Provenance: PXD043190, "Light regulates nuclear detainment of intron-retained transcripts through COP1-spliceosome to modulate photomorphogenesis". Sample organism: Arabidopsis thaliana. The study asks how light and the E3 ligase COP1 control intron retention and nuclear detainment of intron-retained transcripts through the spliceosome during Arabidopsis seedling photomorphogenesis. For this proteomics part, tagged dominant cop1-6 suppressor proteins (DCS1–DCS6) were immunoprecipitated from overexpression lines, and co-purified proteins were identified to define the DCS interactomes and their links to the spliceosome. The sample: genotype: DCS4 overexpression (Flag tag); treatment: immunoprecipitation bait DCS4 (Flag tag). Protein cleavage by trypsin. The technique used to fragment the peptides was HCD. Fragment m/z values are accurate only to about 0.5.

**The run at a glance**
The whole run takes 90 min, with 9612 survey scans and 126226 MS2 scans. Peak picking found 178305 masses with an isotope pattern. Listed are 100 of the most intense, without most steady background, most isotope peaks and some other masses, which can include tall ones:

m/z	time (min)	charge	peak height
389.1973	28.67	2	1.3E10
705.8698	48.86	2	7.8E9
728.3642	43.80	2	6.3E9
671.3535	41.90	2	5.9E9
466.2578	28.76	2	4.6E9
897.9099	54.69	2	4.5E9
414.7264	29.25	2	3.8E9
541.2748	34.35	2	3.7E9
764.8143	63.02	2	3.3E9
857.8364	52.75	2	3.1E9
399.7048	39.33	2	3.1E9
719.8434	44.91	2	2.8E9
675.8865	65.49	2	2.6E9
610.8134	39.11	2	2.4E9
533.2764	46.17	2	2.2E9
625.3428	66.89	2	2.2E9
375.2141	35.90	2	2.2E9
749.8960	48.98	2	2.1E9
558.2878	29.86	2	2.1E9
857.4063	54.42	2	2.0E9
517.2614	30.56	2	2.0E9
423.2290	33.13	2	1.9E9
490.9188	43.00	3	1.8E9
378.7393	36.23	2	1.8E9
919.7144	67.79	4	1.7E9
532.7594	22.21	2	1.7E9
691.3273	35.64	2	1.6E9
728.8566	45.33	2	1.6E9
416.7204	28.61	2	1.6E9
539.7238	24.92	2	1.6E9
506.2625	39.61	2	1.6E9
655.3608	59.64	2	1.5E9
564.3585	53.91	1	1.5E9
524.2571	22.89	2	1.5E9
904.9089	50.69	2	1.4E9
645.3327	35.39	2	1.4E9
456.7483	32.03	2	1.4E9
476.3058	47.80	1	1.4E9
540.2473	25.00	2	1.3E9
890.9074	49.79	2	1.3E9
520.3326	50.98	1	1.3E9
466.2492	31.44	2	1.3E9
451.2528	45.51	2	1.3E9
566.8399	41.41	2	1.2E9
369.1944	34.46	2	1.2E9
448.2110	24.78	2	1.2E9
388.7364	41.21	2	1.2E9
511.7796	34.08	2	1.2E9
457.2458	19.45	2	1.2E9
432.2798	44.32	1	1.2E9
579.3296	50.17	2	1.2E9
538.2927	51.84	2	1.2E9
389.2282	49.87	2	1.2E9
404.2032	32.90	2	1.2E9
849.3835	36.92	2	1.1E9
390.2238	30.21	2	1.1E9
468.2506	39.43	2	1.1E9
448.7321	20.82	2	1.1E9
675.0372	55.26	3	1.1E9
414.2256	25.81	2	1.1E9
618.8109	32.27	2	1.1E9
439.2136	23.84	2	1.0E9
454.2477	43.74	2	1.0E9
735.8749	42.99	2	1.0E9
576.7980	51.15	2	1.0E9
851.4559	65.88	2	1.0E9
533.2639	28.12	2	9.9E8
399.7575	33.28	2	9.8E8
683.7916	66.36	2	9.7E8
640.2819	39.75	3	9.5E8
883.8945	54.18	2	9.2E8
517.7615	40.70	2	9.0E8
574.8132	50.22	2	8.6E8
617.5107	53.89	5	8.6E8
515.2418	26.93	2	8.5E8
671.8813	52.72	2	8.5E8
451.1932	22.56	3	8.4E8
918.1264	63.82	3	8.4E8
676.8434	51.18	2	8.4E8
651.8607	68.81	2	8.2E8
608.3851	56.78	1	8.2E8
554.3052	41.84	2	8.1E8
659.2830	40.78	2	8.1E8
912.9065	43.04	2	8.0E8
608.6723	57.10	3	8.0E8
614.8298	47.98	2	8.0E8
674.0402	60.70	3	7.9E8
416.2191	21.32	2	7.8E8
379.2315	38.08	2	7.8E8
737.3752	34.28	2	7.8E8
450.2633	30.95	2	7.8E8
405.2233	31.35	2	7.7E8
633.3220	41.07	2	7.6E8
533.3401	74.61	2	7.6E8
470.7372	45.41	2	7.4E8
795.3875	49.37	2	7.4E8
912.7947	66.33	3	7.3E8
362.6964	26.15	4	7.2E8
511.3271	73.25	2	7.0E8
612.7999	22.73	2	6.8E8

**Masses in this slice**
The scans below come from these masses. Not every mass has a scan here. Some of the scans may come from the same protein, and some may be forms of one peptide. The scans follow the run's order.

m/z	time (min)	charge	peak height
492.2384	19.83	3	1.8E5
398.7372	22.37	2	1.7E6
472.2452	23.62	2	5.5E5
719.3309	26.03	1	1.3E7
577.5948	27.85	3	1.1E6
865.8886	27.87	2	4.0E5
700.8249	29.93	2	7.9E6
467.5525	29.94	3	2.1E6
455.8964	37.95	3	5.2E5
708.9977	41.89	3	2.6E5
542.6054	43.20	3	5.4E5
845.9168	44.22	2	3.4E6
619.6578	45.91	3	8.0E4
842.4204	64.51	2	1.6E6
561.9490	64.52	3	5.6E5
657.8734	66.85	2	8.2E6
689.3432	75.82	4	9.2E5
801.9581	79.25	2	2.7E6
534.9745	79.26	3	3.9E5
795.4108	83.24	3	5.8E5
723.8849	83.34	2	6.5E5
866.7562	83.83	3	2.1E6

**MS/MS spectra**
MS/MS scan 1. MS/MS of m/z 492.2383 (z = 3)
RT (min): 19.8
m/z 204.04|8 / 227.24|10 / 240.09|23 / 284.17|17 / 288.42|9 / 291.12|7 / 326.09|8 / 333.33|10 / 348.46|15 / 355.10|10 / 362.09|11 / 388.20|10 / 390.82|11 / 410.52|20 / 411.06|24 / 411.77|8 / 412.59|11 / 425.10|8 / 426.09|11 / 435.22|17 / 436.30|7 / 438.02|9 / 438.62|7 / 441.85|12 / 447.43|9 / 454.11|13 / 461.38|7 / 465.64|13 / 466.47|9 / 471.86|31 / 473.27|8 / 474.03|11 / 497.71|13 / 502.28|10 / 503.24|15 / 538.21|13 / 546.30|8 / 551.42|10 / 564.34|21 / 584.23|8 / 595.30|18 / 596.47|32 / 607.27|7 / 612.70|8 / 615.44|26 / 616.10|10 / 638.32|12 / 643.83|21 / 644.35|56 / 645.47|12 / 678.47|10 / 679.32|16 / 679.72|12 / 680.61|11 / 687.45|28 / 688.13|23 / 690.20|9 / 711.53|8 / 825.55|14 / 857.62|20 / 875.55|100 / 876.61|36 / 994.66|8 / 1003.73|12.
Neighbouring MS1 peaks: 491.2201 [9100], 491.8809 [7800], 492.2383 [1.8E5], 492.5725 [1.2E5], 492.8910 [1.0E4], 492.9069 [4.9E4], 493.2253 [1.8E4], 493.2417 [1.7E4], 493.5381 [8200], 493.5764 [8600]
Best hit: TSGPEKPVN(deam)ESGSGK [almost certain]
Protein: 26S proteasome non-ATPase regulatory subunit 1 homolog A (RPN2A, O48844)
Fragment matches: 204.04 [y2] | 291.12 [y3] | 435.22 [y5] | 564.34 [y6] | 679.32 [y7] | 875.55 [y9] | 438.62 [y9++] | 1003.73 [y10] | 502.28 [y10++] | 615.44 [y12++] | 643.83 [y13++] | 687.45 [y14++] | 546.30 [y6-H2O] | 447.43 [b9-H2O++] | 436.30 [y5 isotope] | 876.61 [y9 isotope]

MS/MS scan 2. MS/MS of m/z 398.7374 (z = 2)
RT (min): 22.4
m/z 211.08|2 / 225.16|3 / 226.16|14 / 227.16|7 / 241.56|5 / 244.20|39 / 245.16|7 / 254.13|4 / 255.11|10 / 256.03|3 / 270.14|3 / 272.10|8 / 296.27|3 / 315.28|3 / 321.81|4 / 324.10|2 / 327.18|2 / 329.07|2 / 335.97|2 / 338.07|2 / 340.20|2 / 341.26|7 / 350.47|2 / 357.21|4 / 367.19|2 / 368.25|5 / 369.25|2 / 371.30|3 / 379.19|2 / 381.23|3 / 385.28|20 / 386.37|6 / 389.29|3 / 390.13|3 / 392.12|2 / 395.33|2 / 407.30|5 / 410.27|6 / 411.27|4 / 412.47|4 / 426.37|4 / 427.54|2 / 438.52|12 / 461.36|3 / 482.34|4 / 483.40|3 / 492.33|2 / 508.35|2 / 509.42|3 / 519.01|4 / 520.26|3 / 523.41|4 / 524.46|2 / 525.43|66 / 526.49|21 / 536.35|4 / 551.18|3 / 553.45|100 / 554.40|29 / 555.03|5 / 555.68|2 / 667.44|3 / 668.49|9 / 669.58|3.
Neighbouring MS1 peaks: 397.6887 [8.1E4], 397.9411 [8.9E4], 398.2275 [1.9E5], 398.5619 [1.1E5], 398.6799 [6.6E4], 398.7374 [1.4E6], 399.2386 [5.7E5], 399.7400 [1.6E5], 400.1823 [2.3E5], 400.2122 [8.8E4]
Best hit: DRLPAPK [almost certain]
Protein: 26S proteasome non-ATPase regulatory subunit 1 homolog A (RPN2A, O48844) (or a close relative)
Fragment matches: 315.28 [y3] | 525.43 [y5] | 272.10 [b2] | 385.28 [b3] | 482.34 [b4] | 553.45 [b5] | 226.16 [y2-H2O] | 395.33 [y4-NH3] | 508.35 [y5-NH3] | 254.13 [b2-H2O] | 255.11 [b2-NH3] | 368.25 [b3-NH3] | 536.35 [b5-NH3] | 244.20 [y2 or a2] | 386.37 [b3 isotope] | 526.49 [y5 isotope] | 554.40 [b5 isotope]

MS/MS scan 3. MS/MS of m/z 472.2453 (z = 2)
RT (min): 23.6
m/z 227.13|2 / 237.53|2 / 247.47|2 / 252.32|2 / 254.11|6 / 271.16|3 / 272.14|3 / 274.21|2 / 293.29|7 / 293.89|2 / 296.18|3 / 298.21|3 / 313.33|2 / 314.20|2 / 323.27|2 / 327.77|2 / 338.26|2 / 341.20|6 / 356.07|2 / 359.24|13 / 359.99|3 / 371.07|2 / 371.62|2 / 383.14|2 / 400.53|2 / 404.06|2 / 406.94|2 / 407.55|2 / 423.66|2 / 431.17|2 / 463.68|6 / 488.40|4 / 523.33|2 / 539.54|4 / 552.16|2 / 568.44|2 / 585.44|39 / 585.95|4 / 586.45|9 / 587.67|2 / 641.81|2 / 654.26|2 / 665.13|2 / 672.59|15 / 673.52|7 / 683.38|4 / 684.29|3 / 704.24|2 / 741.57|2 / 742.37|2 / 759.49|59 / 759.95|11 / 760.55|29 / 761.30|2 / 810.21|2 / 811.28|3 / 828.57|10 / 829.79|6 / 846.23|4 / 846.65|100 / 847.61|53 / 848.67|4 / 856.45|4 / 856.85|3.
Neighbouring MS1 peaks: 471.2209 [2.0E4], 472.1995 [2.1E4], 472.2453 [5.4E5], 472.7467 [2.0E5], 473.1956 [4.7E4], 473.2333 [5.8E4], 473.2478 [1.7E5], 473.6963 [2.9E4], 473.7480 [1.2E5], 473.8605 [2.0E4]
Best hit: PSSSPEAIR [almost certain]
Protein: 26S proteasome non-ATPase regulatory subunit 11 homolog (RPN6, Q9LP45)
Fragment matches: 488.40 [y4] | 585.44 [y5] | 672.59 [y6] | 759.49 [y7] | 846.65 [y8] | 272.14 [b3] | 828.57 [y8-H2O] | 254.11 [b3-H2O] | 359.24 [y3 or b4] | 673.52 [y6 isotope] | 847.61 [y8 isotope]

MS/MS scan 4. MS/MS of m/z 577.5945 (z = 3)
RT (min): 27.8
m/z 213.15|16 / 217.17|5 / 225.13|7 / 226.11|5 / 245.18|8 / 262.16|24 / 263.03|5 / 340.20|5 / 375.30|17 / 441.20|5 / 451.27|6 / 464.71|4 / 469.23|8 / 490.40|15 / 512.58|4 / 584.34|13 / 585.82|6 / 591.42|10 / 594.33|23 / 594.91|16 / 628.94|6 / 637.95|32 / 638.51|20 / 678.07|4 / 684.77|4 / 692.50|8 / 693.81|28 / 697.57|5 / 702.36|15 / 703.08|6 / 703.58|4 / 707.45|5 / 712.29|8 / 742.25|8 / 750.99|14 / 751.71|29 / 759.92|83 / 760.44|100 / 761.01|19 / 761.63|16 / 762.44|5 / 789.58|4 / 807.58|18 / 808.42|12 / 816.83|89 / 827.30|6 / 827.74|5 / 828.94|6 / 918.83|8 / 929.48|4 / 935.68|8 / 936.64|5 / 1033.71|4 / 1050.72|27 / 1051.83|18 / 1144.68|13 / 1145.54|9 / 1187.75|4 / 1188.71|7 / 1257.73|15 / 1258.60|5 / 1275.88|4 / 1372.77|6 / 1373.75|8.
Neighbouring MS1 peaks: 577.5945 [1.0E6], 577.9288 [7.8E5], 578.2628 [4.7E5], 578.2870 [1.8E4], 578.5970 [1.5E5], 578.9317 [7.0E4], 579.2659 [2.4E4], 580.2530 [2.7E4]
Best hit: VIDESHDQDTTDLDK [almost certain]
Protein: Thiamine pyrophosphokinase 1 (TPK1, B9DGU7) (or a close relative)
Fragment matches: 262.16 [y2] | 375.30 [y3] | 490.40 [y4] | 591.42 [y5] | 692.50 [y6] | 935.68 [y8] | 1050.72 [y9] | 1187.75 [y10] | 594.33 [y10++] | 637.95 [y11++] | 702.36 [y12++] | 759.92 [y13++] | 816.83 [y14++] | 213.15 [b2] | 245.18 [y2-NH3] | 628.94 [y11-H2O++] | 750.99 [y13-H2O++] | 807.58 [y7 or y14-H2O++] | 936.64 [y8 isotope] | 1051.83 [y9 isotope]

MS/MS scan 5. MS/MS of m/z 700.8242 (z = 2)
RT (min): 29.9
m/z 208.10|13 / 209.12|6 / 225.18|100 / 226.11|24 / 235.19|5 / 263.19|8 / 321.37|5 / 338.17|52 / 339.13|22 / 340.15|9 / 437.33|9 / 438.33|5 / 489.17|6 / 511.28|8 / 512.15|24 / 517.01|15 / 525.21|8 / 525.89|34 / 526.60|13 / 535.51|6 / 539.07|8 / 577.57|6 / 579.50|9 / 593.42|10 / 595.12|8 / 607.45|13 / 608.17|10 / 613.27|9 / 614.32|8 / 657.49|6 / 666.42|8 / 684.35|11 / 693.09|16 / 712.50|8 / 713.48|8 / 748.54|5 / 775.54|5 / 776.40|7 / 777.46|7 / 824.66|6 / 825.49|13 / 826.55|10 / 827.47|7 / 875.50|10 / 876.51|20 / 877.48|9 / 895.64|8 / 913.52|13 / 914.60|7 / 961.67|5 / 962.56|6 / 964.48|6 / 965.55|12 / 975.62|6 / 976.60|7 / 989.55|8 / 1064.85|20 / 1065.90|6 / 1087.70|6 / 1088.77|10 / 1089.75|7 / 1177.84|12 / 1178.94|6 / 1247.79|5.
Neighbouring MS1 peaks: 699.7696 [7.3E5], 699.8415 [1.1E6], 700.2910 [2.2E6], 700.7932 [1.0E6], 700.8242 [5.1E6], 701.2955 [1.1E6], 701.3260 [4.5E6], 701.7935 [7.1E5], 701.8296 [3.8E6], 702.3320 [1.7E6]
Best hit: SHIVTGDDSHYVA [almost certain]
Protein: Magnesium-chelatase subunit ChlH, chloroplastic (CHLH, Q9FNB0)
Fragment matches: 489.17 [y4] | 964.48 [y9] | 657.49 [y12++] | 225.18 [b2] | 338.17 [b3] | 437.33 [b4] | 825.49 [b8] | 577.57 [b6-H2O]

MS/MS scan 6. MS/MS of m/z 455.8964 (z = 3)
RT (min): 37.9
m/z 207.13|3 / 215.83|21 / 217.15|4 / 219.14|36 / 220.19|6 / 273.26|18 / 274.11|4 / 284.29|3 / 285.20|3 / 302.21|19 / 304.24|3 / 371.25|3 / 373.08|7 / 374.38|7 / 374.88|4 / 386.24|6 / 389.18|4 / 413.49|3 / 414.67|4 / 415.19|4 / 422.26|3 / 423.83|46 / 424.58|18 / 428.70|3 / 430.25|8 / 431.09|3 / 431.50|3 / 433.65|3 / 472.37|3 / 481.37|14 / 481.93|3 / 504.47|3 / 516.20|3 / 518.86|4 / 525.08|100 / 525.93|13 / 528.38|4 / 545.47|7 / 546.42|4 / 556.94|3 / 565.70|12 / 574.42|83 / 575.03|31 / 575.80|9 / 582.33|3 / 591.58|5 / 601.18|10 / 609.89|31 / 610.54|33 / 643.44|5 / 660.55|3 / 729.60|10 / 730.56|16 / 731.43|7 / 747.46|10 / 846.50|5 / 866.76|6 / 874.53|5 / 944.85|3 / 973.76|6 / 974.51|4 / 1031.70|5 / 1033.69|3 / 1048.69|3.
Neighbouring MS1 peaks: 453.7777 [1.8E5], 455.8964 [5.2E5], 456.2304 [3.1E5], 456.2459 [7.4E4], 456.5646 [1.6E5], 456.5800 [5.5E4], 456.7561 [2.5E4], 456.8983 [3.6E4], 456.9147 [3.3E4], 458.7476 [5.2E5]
Best hit: FAVSDVSDDVRR [almost certain]
Protein: 26S proteasome non-ATPase regulatory subunit 1 homolog A (RPN2A, O48844) (or a close relative)
Fragment matches: 430.25 [y3] | 215.83 [y3++] | 545.47 [y4] | 273.26 [y4++] | 747.46 [y6] | 374.38 [y6++] | 846.50 [y7] | 423.83 [y7++] | 481.37 [y8++] | 1048.69 [y9] | 525.08 [y9++] | 574.42 [y10++] | 609.89 [y11++] | 219.14 [b2] | 528.38 [y4-NH3] | 565.70 [y10-H2O++ or y10-NH3++] | 431.09 [y3 isotope]

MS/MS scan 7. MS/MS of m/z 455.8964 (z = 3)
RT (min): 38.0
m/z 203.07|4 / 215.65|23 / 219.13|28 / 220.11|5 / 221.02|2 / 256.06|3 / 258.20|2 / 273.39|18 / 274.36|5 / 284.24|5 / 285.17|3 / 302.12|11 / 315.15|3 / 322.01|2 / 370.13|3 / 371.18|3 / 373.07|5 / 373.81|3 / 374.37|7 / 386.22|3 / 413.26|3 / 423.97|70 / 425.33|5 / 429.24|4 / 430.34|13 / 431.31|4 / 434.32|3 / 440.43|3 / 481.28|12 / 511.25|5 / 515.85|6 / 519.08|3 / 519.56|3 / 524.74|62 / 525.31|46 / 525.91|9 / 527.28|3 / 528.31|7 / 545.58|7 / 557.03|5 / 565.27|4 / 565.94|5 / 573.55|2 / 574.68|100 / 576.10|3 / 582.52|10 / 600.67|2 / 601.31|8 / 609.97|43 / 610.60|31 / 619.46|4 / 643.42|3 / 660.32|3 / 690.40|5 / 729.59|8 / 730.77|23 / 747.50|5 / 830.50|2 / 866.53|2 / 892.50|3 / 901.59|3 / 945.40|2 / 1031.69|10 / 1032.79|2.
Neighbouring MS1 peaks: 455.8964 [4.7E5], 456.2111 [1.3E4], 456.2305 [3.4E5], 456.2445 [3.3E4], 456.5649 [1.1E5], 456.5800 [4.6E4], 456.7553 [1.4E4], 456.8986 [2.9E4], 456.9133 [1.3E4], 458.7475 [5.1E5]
The same precursor as scan 6 and at about the same time. Shared peaks include scan 6's y4++, y6, y6++, y7++, y8++, y9++, y10++ and y11++.
Best hit: FAVSDVSDDVRR [almost certain]
Protein: 26S proteasome non-ATPase regulatory subunit 1 homolog A (RPN2A, O48844) (or a close relative)
Fragment matches: 430.34 [y3] | 215.65 [y3++] | 273.39 [y4++] | 660.32 [y5] | 747.50 [y6] | 374.37 [y6++] | 423.97 [y7++] | 481.28 [y8++] | 524.74 [y9++] | 574.68 [y10++] | 609.97 [y11++] | 219.13 [b2] | 619.46 [b6] | 643.42 [y5-NH3] | 1031.69 [y9-NH3] | 431.31 [y3 isotope] | 1032.79 [y9-NH3 isotope]

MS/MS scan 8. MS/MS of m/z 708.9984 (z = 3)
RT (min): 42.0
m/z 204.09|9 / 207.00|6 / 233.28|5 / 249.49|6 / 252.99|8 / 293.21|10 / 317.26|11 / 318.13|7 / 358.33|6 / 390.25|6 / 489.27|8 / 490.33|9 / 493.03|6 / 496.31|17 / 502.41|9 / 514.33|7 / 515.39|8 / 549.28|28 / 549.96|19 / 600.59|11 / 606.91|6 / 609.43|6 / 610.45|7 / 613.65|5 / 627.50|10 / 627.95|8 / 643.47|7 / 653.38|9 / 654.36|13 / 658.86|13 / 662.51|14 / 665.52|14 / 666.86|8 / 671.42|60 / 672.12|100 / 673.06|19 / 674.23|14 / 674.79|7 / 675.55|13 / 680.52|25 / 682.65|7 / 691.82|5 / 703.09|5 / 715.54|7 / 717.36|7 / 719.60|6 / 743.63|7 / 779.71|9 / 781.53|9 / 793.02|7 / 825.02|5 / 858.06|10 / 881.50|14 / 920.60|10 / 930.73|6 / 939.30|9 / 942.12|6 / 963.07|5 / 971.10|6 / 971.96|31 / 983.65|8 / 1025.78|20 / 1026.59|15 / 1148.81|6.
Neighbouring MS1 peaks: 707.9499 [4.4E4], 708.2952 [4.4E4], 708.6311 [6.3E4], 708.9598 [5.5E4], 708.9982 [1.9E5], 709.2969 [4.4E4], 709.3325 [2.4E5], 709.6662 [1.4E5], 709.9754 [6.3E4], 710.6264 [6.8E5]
Best hit: SPYEYHHDLGM(ox)NYTLIR [highly likely]
Protein: Phosphoglucan phosphatase LSF2, chloroplastic (LSF2, Q9SRK5)
Fragment matches: 502.41 [y4] | 665.52 [y5] | 390.25 [y6++] | 983.65 [y8] | 549.28 [y9++] | 674.79 [y11++] | 743.63 [y12++] | 496.31 [y12+++] | 825.02 [y13++] | 971.10 [y15++] | 515.39 [b8++] | 600.59 [b10++]

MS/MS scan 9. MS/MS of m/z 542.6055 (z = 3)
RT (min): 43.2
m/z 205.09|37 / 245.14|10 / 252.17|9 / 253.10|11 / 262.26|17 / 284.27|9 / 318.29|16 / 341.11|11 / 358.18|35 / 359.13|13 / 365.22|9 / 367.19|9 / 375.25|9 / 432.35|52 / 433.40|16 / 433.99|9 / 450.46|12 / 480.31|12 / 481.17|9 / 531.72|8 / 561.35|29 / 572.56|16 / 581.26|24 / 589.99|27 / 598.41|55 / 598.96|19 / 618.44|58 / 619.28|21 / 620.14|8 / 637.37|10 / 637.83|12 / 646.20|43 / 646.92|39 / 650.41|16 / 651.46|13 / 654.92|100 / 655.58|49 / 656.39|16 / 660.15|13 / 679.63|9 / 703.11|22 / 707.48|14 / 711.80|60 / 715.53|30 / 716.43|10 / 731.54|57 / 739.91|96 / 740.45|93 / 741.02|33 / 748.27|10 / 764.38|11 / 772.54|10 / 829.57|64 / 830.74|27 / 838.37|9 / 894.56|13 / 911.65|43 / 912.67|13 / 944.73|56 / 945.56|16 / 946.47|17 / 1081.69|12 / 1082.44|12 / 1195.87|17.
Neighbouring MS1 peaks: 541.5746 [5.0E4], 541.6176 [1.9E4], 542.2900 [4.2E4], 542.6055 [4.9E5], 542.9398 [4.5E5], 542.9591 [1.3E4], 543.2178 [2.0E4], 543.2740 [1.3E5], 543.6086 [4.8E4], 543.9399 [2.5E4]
Best hit: FGILNHDGGPGEGLSR [almost certain]
Protein: Uncharacterized protein (C24_LOCUS13339, A0A5S9XE43)
Fragment matches: 262.26 [y2] | 375.25 [y3] | 432.35 [y4] | 561.35 [y5] | 618.44 [y6] | 715.53 [y7] | 772.54 [y8] | 829.57 [y9] | 944.73 [y10] | 1081.69 [y11] | 654.92 [y13++] | 711.80 [y14++] | 739.91 [y15++] | 205.09 [b2] | 318.29 [b3] | 911.65 [b9] | 433.40 [y4 isotope] | 619.28 [y6 isotope] | 716.43 [y7 isotope] | 830.74 [y9 isotope] | 912.67 [b9 isotope] | 945.56 [y10 isotope]

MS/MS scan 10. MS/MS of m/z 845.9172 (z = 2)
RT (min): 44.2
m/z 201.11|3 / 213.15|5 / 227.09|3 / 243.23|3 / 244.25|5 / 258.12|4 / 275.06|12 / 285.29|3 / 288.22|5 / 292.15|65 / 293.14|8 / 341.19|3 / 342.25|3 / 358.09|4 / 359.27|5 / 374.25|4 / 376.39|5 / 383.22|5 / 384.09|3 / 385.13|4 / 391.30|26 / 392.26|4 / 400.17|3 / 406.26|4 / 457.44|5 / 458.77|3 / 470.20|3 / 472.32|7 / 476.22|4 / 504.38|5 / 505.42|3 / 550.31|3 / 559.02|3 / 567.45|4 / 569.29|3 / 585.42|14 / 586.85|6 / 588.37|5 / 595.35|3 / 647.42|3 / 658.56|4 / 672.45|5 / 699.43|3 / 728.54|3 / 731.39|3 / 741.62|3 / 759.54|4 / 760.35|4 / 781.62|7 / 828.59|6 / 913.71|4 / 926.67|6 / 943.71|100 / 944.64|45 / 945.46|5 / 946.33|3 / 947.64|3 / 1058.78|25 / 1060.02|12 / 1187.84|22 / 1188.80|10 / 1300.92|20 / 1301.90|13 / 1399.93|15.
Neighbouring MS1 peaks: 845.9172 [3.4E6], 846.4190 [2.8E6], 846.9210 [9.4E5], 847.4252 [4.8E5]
Compared with scan 3, the neutral mass is about 747.34 Da heavier. Recurring here: that scan's y5, y6 and y7.
Best hit: YQVLEDPSSSPEAIR [almost certain]
Protein: 26S proteasome non-ATPase regulatory subunit 11 homolog (RPN6, Q9LP45)
Fragment matches: 288.22 [y2] | 359.27 [y3] | 585.42 [y5] | 672.45 [y6] | 759.54 [y7] | 943.71 [y9] | 1058.78 [y10] | 1187.84 [y11] | 1300.92 [y12] | 1399.93 [y13] | 292.15 [b2] | 391.30 [b3] | 504.38 [b4] | 567.45 [y5-H2O] | 741.62 [y7-H2O] | 926.67 [y9-NH3] | 275.06 [b2-NH3] | 374.25 [b3-NH3] | 731.39 [b6-NH3] | 392.26 [b3 isotope] | 944.64 [y9 isotope] | 1188.80 [y11 isotope] | 1301.90 [y12 isotope]

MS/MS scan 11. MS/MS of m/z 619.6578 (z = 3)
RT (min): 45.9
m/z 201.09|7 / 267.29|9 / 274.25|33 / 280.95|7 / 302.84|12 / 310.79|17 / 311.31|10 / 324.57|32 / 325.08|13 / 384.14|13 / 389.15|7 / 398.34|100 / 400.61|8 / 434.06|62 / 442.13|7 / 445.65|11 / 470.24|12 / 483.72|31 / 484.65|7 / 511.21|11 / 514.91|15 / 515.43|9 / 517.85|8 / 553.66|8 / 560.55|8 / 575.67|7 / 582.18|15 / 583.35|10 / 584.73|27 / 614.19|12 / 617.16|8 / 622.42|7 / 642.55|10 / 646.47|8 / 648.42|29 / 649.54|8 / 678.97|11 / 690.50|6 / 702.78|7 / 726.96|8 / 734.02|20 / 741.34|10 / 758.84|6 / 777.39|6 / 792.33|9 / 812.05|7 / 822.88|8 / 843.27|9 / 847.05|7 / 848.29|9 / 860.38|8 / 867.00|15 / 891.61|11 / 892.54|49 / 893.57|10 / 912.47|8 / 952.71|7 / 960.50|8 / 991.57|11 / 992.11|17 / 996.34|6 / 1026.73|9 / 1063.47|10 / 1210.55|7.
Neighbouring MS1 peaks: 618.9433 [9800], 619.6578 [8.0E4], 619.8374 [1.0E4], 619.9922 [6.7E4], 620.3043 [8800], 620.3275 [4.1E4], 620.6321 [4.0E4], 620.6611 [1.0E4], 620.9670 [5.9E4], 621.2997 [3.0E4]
Best hit: RQLLHFAVSDVSDDVR [almost certain]
Protein: 26S proteasome non-ATPase regulatory subunit 1 homolog A (RPN2A, O48844) (or a close relative)
Fragment matches: 274.25 [y2] | 389.15 [y3] | 690.50 [y6] | 892.54 [y8] | 991.57 [y9] | 398.34 [b3] | 648.42 [b5] | 324.57 [b5++] | 434.06 [b7++] | 483.72 [b8++] | 584.73 [b10++] | 792.33 [b14++] | 267.29 [b2-H2O] | 517.85 [b9-H2O++] | 649.54 [b5 isotope] | 893.57 [y8 isotope]

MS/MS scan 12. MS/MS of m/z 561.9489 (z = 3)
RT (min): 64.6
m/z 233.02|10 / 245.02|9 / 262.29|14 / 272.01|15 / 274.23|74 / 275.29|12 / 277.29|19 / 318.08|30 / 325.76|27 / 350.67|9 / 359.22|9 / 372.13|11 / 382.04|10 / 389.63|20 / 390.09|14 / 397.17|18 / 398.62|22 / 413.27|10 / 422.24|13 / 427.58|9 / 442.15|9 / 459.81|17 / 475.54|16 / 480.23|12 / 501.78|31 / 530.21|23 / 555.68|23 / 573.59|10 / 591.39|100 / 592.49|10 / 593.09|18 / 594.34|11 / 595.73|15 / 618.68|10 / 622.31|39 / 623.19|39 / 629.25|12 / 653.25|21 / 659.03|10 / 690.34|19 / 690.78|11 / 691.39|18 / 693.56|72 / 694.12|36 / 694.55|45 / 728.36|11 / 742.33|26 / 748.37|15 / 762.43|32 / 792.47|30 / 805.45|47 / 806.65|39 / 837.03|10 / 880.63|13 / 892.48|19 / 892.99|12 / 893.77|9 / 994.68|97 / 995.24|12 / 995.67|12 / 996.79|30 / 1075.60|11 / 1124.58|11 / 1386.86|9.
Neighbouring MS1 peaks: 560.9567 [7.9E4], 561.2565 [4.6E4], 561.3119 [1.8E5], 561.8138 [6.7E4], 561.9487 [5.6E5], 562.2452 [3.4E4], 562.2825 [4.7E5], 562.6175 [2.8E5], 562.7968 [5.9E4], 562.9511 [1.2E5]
Relative to scan 11, this peptide measures about 173.13 Da lighter. Shared peaks include scan 11's y2, y6 and y8. Shifted by that mass, divided by the ion's charge: that scan's b8++ to 397.17 (b7++ here).
Best hit: (pyro)-QLLHFAVSDVSDDVR [almost certain]
Protein: 26S proteasome non-ATPase regulatory subunit 1 homolog A (RPN2A, O48844) (or a close relative)
Fragment matches: 274.23 [y2] | 591.39 [y5] | 690.34 [y6] | 805.45 [y7] | 892.48 [y8] | 622.31 [b5] | 693.56 [b6] | 792.47 [b7] | 397.17 [b7++] | 994.68 [b9] | 1075.60 [b10-H2O] | 592.49 [y5 isotope]

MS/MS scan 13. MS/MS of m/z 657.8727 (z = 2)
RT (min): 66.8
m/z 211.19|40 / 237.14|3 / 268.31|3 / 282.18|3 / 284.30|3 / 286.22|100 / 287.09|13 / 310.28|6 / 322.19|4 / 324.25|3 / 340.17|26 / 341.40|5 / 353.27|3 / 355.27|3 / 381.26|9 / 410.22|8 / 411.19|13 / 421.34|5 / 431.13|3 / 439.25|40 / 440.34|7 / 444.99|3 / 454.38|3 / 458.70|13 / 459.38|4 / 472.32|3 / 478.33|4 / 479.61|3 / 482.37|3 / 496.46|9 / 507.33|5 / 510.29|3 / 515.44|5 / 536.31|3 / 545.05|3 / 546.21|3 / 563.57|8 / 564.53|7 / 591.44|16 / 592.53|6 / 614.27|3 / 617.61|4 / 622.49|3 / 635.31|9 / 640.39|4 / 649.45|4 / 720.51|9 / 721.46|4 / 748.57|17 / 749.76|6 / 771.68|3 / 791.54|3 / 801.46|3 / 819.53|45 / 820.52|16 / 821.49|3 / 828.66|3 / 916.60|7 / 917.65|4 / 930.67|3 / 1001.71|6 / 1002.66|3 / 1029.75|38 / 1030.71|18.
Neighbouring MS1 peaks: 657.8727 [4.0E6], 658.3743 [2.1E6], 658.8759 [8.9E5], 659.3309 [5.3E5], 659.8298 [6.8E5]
Best hit: DSHVPVLAPLPIG [almost certain]
Protein: Aquaporin PIP2-1 (PIP2-1, P43286) (or a close relative)
Fragment matches: 286.22 [y3] | 496.46 [y5] | 340.17 [b3] | 439.25 [b4] | 536.31 [b5] | 635.31 [b6] | 748.57 [b7] | 819.53 [b8] | 916.60 [b9] | 1029.75 [b10] | 268.31 [y3-H2O] | 381.26 [y4-H2O] | 591.44 [y12-H2O++] | 322.19 [b3-H2O] | 421.34 [b4-H2O] | 801.46 [b8-H2O] | 411.19 [a4] | 720.51 [a7] | 791.54 [a8] | 1001.71 [a10] | 440.34 [b4 isotope] | 749.76 [b7 isotope] | 820.52 [b8 isotope] | 917.65 [b9 isotope] | 1030.71 [b10 isotope]

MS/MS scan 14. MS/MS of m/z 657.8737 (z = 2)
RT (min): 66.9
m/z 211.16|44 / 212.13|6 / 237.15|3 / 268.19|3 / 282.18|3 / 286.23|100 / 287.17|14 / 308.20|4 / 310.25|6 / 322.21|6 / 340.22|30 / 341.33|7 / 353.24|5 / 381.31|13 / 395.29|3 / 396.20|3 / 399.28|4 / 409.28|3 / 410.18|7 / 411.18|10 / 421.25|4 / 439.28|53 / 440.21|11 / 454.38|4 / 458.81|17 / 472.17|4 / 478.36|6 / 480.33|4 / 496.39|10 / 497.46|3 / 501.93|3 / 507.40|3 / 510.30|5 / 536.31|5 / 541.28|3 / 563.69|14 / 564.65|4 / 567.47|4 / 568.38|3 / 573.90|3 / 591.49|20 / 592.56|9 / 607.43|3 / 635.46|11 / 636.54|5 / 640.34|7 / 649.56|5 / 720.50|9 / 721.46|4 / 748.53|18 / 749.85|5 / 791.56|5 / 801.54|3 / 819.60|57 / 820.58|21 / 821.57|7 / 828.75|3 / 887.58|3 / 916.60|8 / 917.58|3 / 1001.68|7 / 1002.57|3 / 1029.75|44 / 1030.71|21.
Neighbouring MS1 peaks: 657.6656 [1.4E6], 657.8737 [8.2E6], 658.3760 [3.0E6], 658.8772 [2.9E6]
Same precursor as scan 13 and at about the same time. The peaks in common include that scan's b5, b6, b7, b8, b9, b10, y3 and y5.
Best hit: DSHVPVLAPLPIG [almost certain]
Protein: Aquaporin PIP2-1 (PIP2-1, P43286) (or a close relative)
Fragment matches: 286.23 [y3] | 399.28 [y4] | 496.39 [y5] | 567.47 [y6] | 340.22 [b3] | 439.28 [b4] | 536.31 [b5] | 635.46 [b6] | 748.53 [b7] | 819.60 [b8] | 916.60 [b9] | 458.81 [b9++] | 1029.75 [b10] | 381.31 [y4-H2O] | 478.36 [y5-H2O] | 591.49 [y12-H2O++] | 322.21 [b3-H2O] | 421.25 [b4-H2O] | 801.54 [b8-H2O] | 411.18 [a4] | 607.43 [a6] | 720.50 [a7] | 791.56 [a8] | 1001.68 [a10] | 440.21 [b4 isotope] | 497.46 [y5 isotope] | 636.54 [b6 isotope] | 820.58 [b8 isotope] | 917.58 [b9 isotope] | 1030.71 [b10 isotope]

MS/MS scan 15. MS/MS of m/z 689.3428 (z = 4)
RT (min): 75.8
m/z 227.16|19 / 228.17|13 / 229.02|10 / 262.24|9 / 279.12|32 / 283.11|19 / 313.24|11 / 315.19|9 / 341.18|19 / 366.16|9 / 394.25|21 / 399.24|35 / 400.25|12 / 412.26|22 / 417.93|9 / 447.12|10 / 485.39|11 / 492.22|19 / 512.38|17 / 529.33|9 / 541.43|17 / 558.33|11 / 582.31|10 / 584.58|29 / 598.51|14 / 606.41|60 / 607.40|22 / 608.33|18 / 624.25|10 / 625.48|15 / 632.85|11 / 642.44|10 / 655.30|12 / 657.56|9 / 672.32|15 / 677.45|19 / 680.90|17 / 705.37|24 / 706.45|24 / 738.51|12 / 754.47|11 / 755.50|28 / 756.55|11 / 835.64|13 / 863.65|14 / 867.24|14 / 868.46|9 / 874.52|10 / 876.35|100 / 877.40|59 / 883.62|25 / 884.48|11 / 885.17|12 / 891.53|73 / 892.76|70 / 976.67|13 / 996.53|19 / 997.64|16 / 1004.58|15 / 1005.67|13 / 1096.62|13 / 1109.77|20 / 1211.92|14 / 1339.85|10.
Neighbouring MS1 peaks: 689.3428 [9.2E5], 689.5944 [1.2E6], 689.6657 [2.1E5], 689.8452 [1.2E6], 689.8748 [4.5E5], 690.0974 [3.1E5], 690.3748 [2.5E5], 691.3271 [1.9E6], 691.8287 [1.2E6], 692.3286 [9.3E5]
Best hit: RDGYNVEGLPENAETLIEEIIHDK [almost certain]
Protein: Magnesium-chelatase subunit ChlH, chloroplastic (CHLH, Q9FNB0)
Fragment matches: 262.24 [y2] | 399.24 [y3] | 512.38 [y4] | 625.48 [y5] | 313.24 [y5++] | 754.47 [y6] | 883.62 [y7] | 996.53 [y8] | 1109.77 [y9] | 1339.85 [y11] | 876.35 [y15++] | 584.58 [y15+++] | 492.22 [b4] | 606.41 [b5] | 705.37 [b6] | 417.93 [b7++] | 891.53 [b8] | 1004.58 [b9] | 874.52 [b8-NH3] | 677.45 [a6] | 867.24 [y15-H2O++ or y23+++] | 400.25 [y3 isotope] | 607.40 [b5 isotope] | 884.48 [y7 isotope]

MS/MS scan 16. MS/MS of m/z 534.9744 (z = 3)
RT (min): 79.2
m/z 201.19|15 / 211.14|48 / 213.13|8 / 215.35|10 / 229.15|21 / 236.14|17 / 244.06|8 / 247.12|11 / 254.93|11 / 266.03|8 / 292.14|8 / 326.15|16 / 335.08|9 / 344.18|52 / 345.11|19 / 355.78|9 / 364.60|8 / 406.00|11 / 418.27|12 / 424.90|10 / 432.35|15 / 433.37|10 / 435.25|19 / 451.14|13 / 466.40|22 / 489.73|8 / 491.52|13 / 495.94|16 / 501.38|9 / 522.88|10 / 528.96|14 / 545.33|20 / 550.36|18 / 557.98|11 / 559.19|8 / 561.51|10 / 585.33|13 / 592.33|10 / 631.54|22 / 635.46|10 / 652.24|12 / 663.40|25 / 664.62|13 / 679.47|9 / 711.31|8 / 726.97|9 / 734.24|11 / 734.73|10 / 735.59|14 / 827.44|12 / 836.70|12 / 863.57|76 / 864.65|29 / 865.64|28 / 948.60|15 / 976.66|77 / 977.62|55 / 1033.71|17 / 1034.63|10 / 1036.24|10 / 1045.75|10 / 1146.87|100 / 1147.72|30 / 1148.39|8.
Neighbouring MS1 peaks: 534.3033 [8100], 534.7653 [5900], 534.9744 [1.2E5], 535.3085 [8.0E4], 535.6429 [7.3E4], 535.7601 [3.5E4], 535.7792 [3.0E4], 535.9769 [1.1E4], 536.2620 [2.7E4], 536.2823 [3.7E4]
Best hit: VEIAHIAELIGLPLD [almost certain]
Protein: 26S proteasome non-ATPase regulatory subunit 11 homolog (RPN6, Q9LP45)
Fragment matches: 247.12 [y2] | 344.18 [y3] | 631.54 [y12++] | 229.15 [b2] | 550.36 [b5] | 663.40 [b6] | 863.57 [b8] | 432.35 [b8++] | 976.66 [b9] | 545.33 [b10++] | 1146.87 [b11] | 735.59 [b14++] | 211.14 [b2-H2O] | 201.19 [a2] | 864.65 [b8 isotope] | 977.62 [b9 isotope] | 1147.72 [b11 isotope]

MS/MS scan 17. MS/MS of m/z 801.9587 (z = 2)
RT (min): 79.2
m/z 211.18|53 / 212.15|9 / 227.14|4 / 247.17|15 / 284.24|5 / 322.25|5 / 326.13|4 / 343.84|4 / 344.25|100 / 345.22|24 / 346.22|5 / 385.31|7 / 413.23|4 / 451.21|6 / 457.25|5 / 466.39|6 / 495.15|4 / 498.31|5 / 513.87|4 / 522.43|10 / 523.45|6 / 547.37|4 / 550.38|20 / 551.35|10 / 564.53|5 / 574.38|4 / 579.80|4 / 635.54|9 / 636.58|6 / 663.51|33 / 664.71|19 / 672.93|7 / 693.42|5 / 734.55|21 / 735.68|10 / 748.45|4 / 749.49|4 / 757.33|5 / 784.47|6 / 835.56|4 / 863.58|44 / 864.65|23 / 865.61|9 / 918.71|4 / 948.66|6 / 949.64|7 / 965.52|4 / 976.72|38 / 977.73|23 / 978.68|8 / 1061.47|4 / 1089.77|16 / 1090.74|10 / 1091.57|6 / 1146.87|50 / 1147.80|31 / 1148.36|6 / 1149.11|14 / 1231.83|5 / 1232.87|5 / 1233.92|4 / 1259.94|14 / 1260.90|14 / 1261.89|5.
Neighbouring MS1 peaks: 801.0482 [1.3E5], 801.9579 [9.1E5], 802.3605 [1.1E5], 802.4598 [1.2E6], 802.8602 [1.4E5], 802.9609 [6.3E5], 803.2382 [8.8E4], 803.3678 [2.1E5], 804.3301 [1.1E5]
The same neutral mass as scan 16, in a different charge state and at about the same time. The peaks in common include that scan's b5, b6, b8, b9, b11, y2 and y3.
Best hit: VEIAHIAELIGLPLD [almost certain]
Protein: 26S proteasome non-ATPase regulatory subunit 11 homolog (RPN6, Q9LP45)
Fragment matches: 247.17 [y2] | 344.25 [y3] | 457.25 [y4] | 413.23 [b4] | 550.38 [b5] | 663.51 [b6] | 734.55 [b7] | 863.58 [b8] | 976.72 [b9] | 1089.77 [b10] | 1146.87 [b11] | 1259.94 [b12] | 211.18 [b2-H2O] | 385.31 [a4] | 522.43 [a5] | 635.54 [a6] | 835.56 [a8] | 948.66 [a9] | 1231.83 [a12] | 551.35 [b5 isotope] | 735.68 [b7 isotope] | 864.65 [b8 isotope] | 977.73 [b9 isotope] | 1090.74 [b10 isotope] | 1147.80 [b11 isotope]

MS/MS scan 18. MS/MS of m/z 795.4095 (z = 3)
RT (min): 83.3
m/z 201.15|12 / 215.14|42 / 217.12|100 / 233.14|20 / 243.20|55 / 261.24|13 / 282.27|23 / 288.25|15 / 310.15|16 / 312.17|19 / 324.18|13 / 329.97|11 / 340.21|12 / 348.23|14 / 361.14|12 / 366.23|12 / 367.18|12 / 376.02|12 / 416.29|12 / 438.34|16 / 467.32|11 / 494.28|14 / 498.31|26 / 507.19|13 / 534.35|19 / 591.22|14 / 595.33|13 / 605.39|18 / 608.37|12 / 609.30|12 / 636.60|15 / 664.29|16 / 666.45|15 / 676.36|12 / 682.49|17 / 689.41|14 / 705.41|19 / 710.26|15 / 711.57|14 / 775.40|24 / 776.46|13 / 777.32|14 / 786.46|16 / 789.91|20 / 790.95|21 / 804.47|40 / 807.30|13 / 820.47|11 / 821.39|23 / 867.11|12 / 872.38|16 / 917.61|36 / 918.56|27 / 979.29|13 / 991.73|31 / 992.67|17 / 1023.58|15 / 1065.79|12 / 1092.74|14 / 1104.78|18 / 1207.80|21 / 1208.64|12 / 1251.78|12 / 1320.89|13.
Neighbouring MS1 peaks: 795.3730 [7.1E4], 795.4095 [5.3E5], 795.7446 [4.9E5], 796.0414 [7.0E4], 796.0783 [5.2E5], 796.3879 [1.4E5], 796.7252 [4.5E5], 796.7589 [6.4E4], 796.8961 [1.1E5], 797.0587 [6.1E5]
Best hit: IEYSDPVLFLDTGIWHPLAPT [almost certain]
Protein: Magnesium-chelatase subunit ChlH, chloroplastic (CHLH, Q9FNB0)
Fragment matches: 217.12 [y2] | 288.25 [y3] | 498.31 [y5] | 821.39 [y7] | 991.73 [y9] | 1092.74 [y10] | 1207.80 [y11] | 1320.89 [y12] | 790.95 [y14++] | 243.20 [b2] | 608.37 [b5] | 705.41 [b6] | 804.47 [b7] | 917.61 [b8] | 786.46 [b7-H2O] | 215.14 [a2] | 918.56 [b8 isotope] | 1208.64 [y11 isotope]

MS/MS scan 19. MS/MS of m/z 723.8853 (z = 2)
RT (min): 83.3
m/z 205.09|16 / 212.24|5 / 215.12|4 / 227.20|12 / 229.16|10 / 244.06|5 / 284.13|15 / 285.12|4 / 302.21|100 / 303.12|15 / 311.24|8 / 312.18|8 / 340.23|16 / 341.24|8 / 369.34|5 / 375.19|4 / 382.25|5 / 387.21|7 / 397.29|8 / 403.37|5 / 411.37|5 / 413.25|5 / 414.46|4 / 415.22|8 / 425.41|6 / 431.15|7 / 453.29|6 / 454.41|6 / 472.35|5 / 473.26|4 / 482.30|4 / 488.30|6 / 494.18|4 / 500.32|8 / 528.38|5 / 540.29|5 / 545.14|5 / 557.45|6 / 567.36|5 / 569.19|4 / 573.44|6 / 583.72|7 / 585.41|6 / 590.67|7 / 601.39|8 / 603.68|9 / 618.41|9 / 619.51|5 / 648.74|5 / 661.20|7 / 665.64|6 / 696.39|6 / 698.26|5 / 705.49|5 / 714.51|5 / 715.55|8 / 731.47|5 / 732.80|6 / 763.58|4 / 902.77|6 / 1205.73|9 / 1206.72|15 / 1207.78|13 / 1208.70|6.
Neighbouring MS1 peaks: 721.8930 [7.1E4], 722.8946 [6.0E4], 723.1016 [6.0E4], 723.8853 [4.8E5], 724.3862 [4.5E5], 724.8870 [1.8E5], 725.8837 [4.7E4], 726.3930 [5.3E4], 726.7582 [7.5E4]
Best hit: LTSLLGFGINEPW [almost certain]
Protein: Magnesium-chelatase subunit ChlH, chloroplastic (CHLH, Q9FNB0)
Fragment matches: 205.09 [y1] | 431.15 [y3] | 545.14 [y4] | 215.12 [b2] | 415.22 [b4] | 528.38 [b5] | 585.41 [b6] | 413.25 [y3-H2O] | 698.26 [y6-NH3] | 397.29 [b4-H2O] | 567.36 [b6-H2O] | 714.51 [b7-H2O] | 387.21 [a4] | 500.32 [a5] | 284.13 [b3-H2O or y2-H2O] | 302.21 [y2 or b3]

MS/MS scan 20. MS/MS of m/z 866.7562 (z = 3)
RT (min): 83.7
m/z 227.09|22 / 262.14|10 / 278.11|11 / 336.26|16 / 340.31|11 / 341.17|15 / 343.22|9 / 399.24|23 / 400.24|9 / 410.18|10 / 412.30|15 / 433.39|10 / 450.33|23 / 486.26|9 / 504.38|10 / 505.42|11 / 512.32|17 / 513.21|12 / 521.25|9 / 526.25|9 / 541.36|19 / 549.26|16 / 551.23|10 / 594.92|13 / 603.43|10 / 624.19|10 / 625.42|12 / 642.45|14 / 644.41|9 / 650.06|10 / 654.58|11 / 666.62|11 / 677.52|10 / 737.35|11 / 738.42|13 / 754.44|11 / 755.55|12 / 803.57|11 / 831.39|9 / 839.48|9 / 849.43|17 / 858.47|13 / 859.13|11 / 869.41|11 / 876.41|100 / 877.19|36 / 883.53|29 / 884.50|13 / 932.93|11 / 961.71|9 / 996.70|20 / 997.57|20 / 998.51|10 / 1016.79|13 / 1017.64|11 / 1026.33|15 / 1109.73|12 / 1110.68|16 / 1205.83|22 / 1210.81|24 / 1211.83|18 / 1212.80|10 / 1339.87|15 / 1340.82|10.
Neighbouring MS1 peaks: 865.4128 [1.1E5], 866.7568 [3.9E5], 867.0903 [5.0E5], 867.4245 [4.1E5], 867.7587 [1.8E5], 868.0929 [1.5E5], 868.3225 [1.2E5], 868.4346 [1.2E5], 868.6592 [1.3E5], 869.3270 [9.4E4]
Against scan 15, this peptide measures about 156.10 Da lighter. Recurring here: that scan's y4, y5, y6, y7, y8, y9, y11 and y15++. Moved by the same mass: that scan's b4 to 336.26 (b3 here), b5 to 450.33 (b4 here), b6 to 549.26 (b5 here).
Best hit: DGYNVEGLPENAETLIEEIIHDK [almost certain]
Protein: Magnesium-chelatase subunit ChlH, chloroplastic (CHLH, Q9FNB0)
Fragment matches: 262.14 [y2] | 399.24 [y3] | 512.32 [y4] | 625.42 [y5] | 754.44 [y6] | 883.53 [y7] | 996.70 [y8] | 1109.73 [y9] | 1210.81 [y10] | 1339.87 [y11] | 876.41 [y15++] | 932.93 [y16++] | 336.26 [b3] | 450.33 [b4] | 549.26 [b5] | 594.92 [b11++] | 858.47 [b16++] | 884.50 [y7 isotope] | 1211.83 [y10 isotope] | 1340.82 [y11 isotope]

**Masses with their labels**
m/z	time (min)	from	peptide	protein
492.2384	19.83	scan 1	TSGPEKPVN(deam)ESGSGK	RPN2A
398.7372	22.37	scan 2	DRLPAPK	RPN2A (or a close relative)
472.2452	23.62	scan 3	PSSSPEAIR	RPN6
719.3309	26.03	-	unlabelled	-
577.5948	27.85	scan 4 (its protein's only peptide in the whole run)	VIDESHDQDTTDLDK	TPK1 (or a close relative) (rests on one peptide)
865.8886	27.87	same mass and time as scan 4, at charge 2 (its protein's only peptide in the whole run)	VIDESHDQDTTDLDK	TPK1 (or a close relative) (rests on one peptide)
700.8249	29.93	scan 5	SHIVTGDDSHYVA	CHLH
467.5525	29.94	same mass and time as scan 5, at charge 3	SHIVTGDDSHYVA	CHLH
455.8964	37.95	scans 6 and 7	FAVSDVSDDVRR	RPN2A (or a close relative)
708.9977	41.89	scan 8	SPYEYHHDLGM(ox)NYTLIR	LSF2
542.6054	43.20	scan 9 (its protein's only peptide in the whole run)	FGILNHDGGPGEGLSR	Uncharacterized protein (A0A5S9XE43) (rests on one peptide)
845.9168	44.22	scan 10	YQVLEDPSSSPEAIR	RPN6
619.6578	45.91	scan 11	RQLLHFAVSDVSDDVR	RPN2A (or a close relative)
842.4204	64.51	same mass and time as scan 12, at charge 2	(pyro)-QLLHFAVSDVSDDVR	RPN2A (or a close relative)
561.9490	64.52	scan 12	(pyro)-QLLHFAVSDVSDDVR	RPN2A (or a close relative)
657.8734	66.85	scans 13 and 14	DSHVPVLAPLPIG	PIP2-1 (or a close relative)
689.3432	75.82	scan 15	RDGYNVEGLPENAETLIEEIIHDK	CHLH
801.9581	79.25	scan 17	VEIAHIAELIGLPLD	RPN6
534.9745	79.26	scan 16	VEIAHIAELIGLPLD	RPN6
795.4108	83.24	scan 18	IEYSDPVLFLDTGIWHPLAPT	CHLH
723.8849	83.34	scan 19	LTSLLGFGINEPW	CHLH
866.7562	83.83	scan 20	DGYNVEGLPENAETLIEEIIHDK	CHLH

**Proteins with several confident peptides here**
- Scans 1, 2, 6, 7, 11 and 12: 5 peptides of 26S proteasome non-ATPase regulatory subunit 1 homolog A (RPN2A, O48844). These scans cover residues 273-279, 610-626 and 866-880 of its 1004 residues. 4 of the peptides could also come from a close relative.
- Scans 3, 10, 16 and 17: 3 peptides of 26S proteasome non-ATPase regulatory subunit 11 homolog (RPN6, Q9LP45). These scans cover residues 27-41 and 341-355 of its 419 residues.
- Scans 5, 15, 18, 19 and 20: 5 peptides of Magnesium-chelatase subunit ChlH, chloroplastic (CHLH, Q9FNB0). These scans cover residues 274-294, 331-343, 536-559 and 906-918 of its 1381 residues.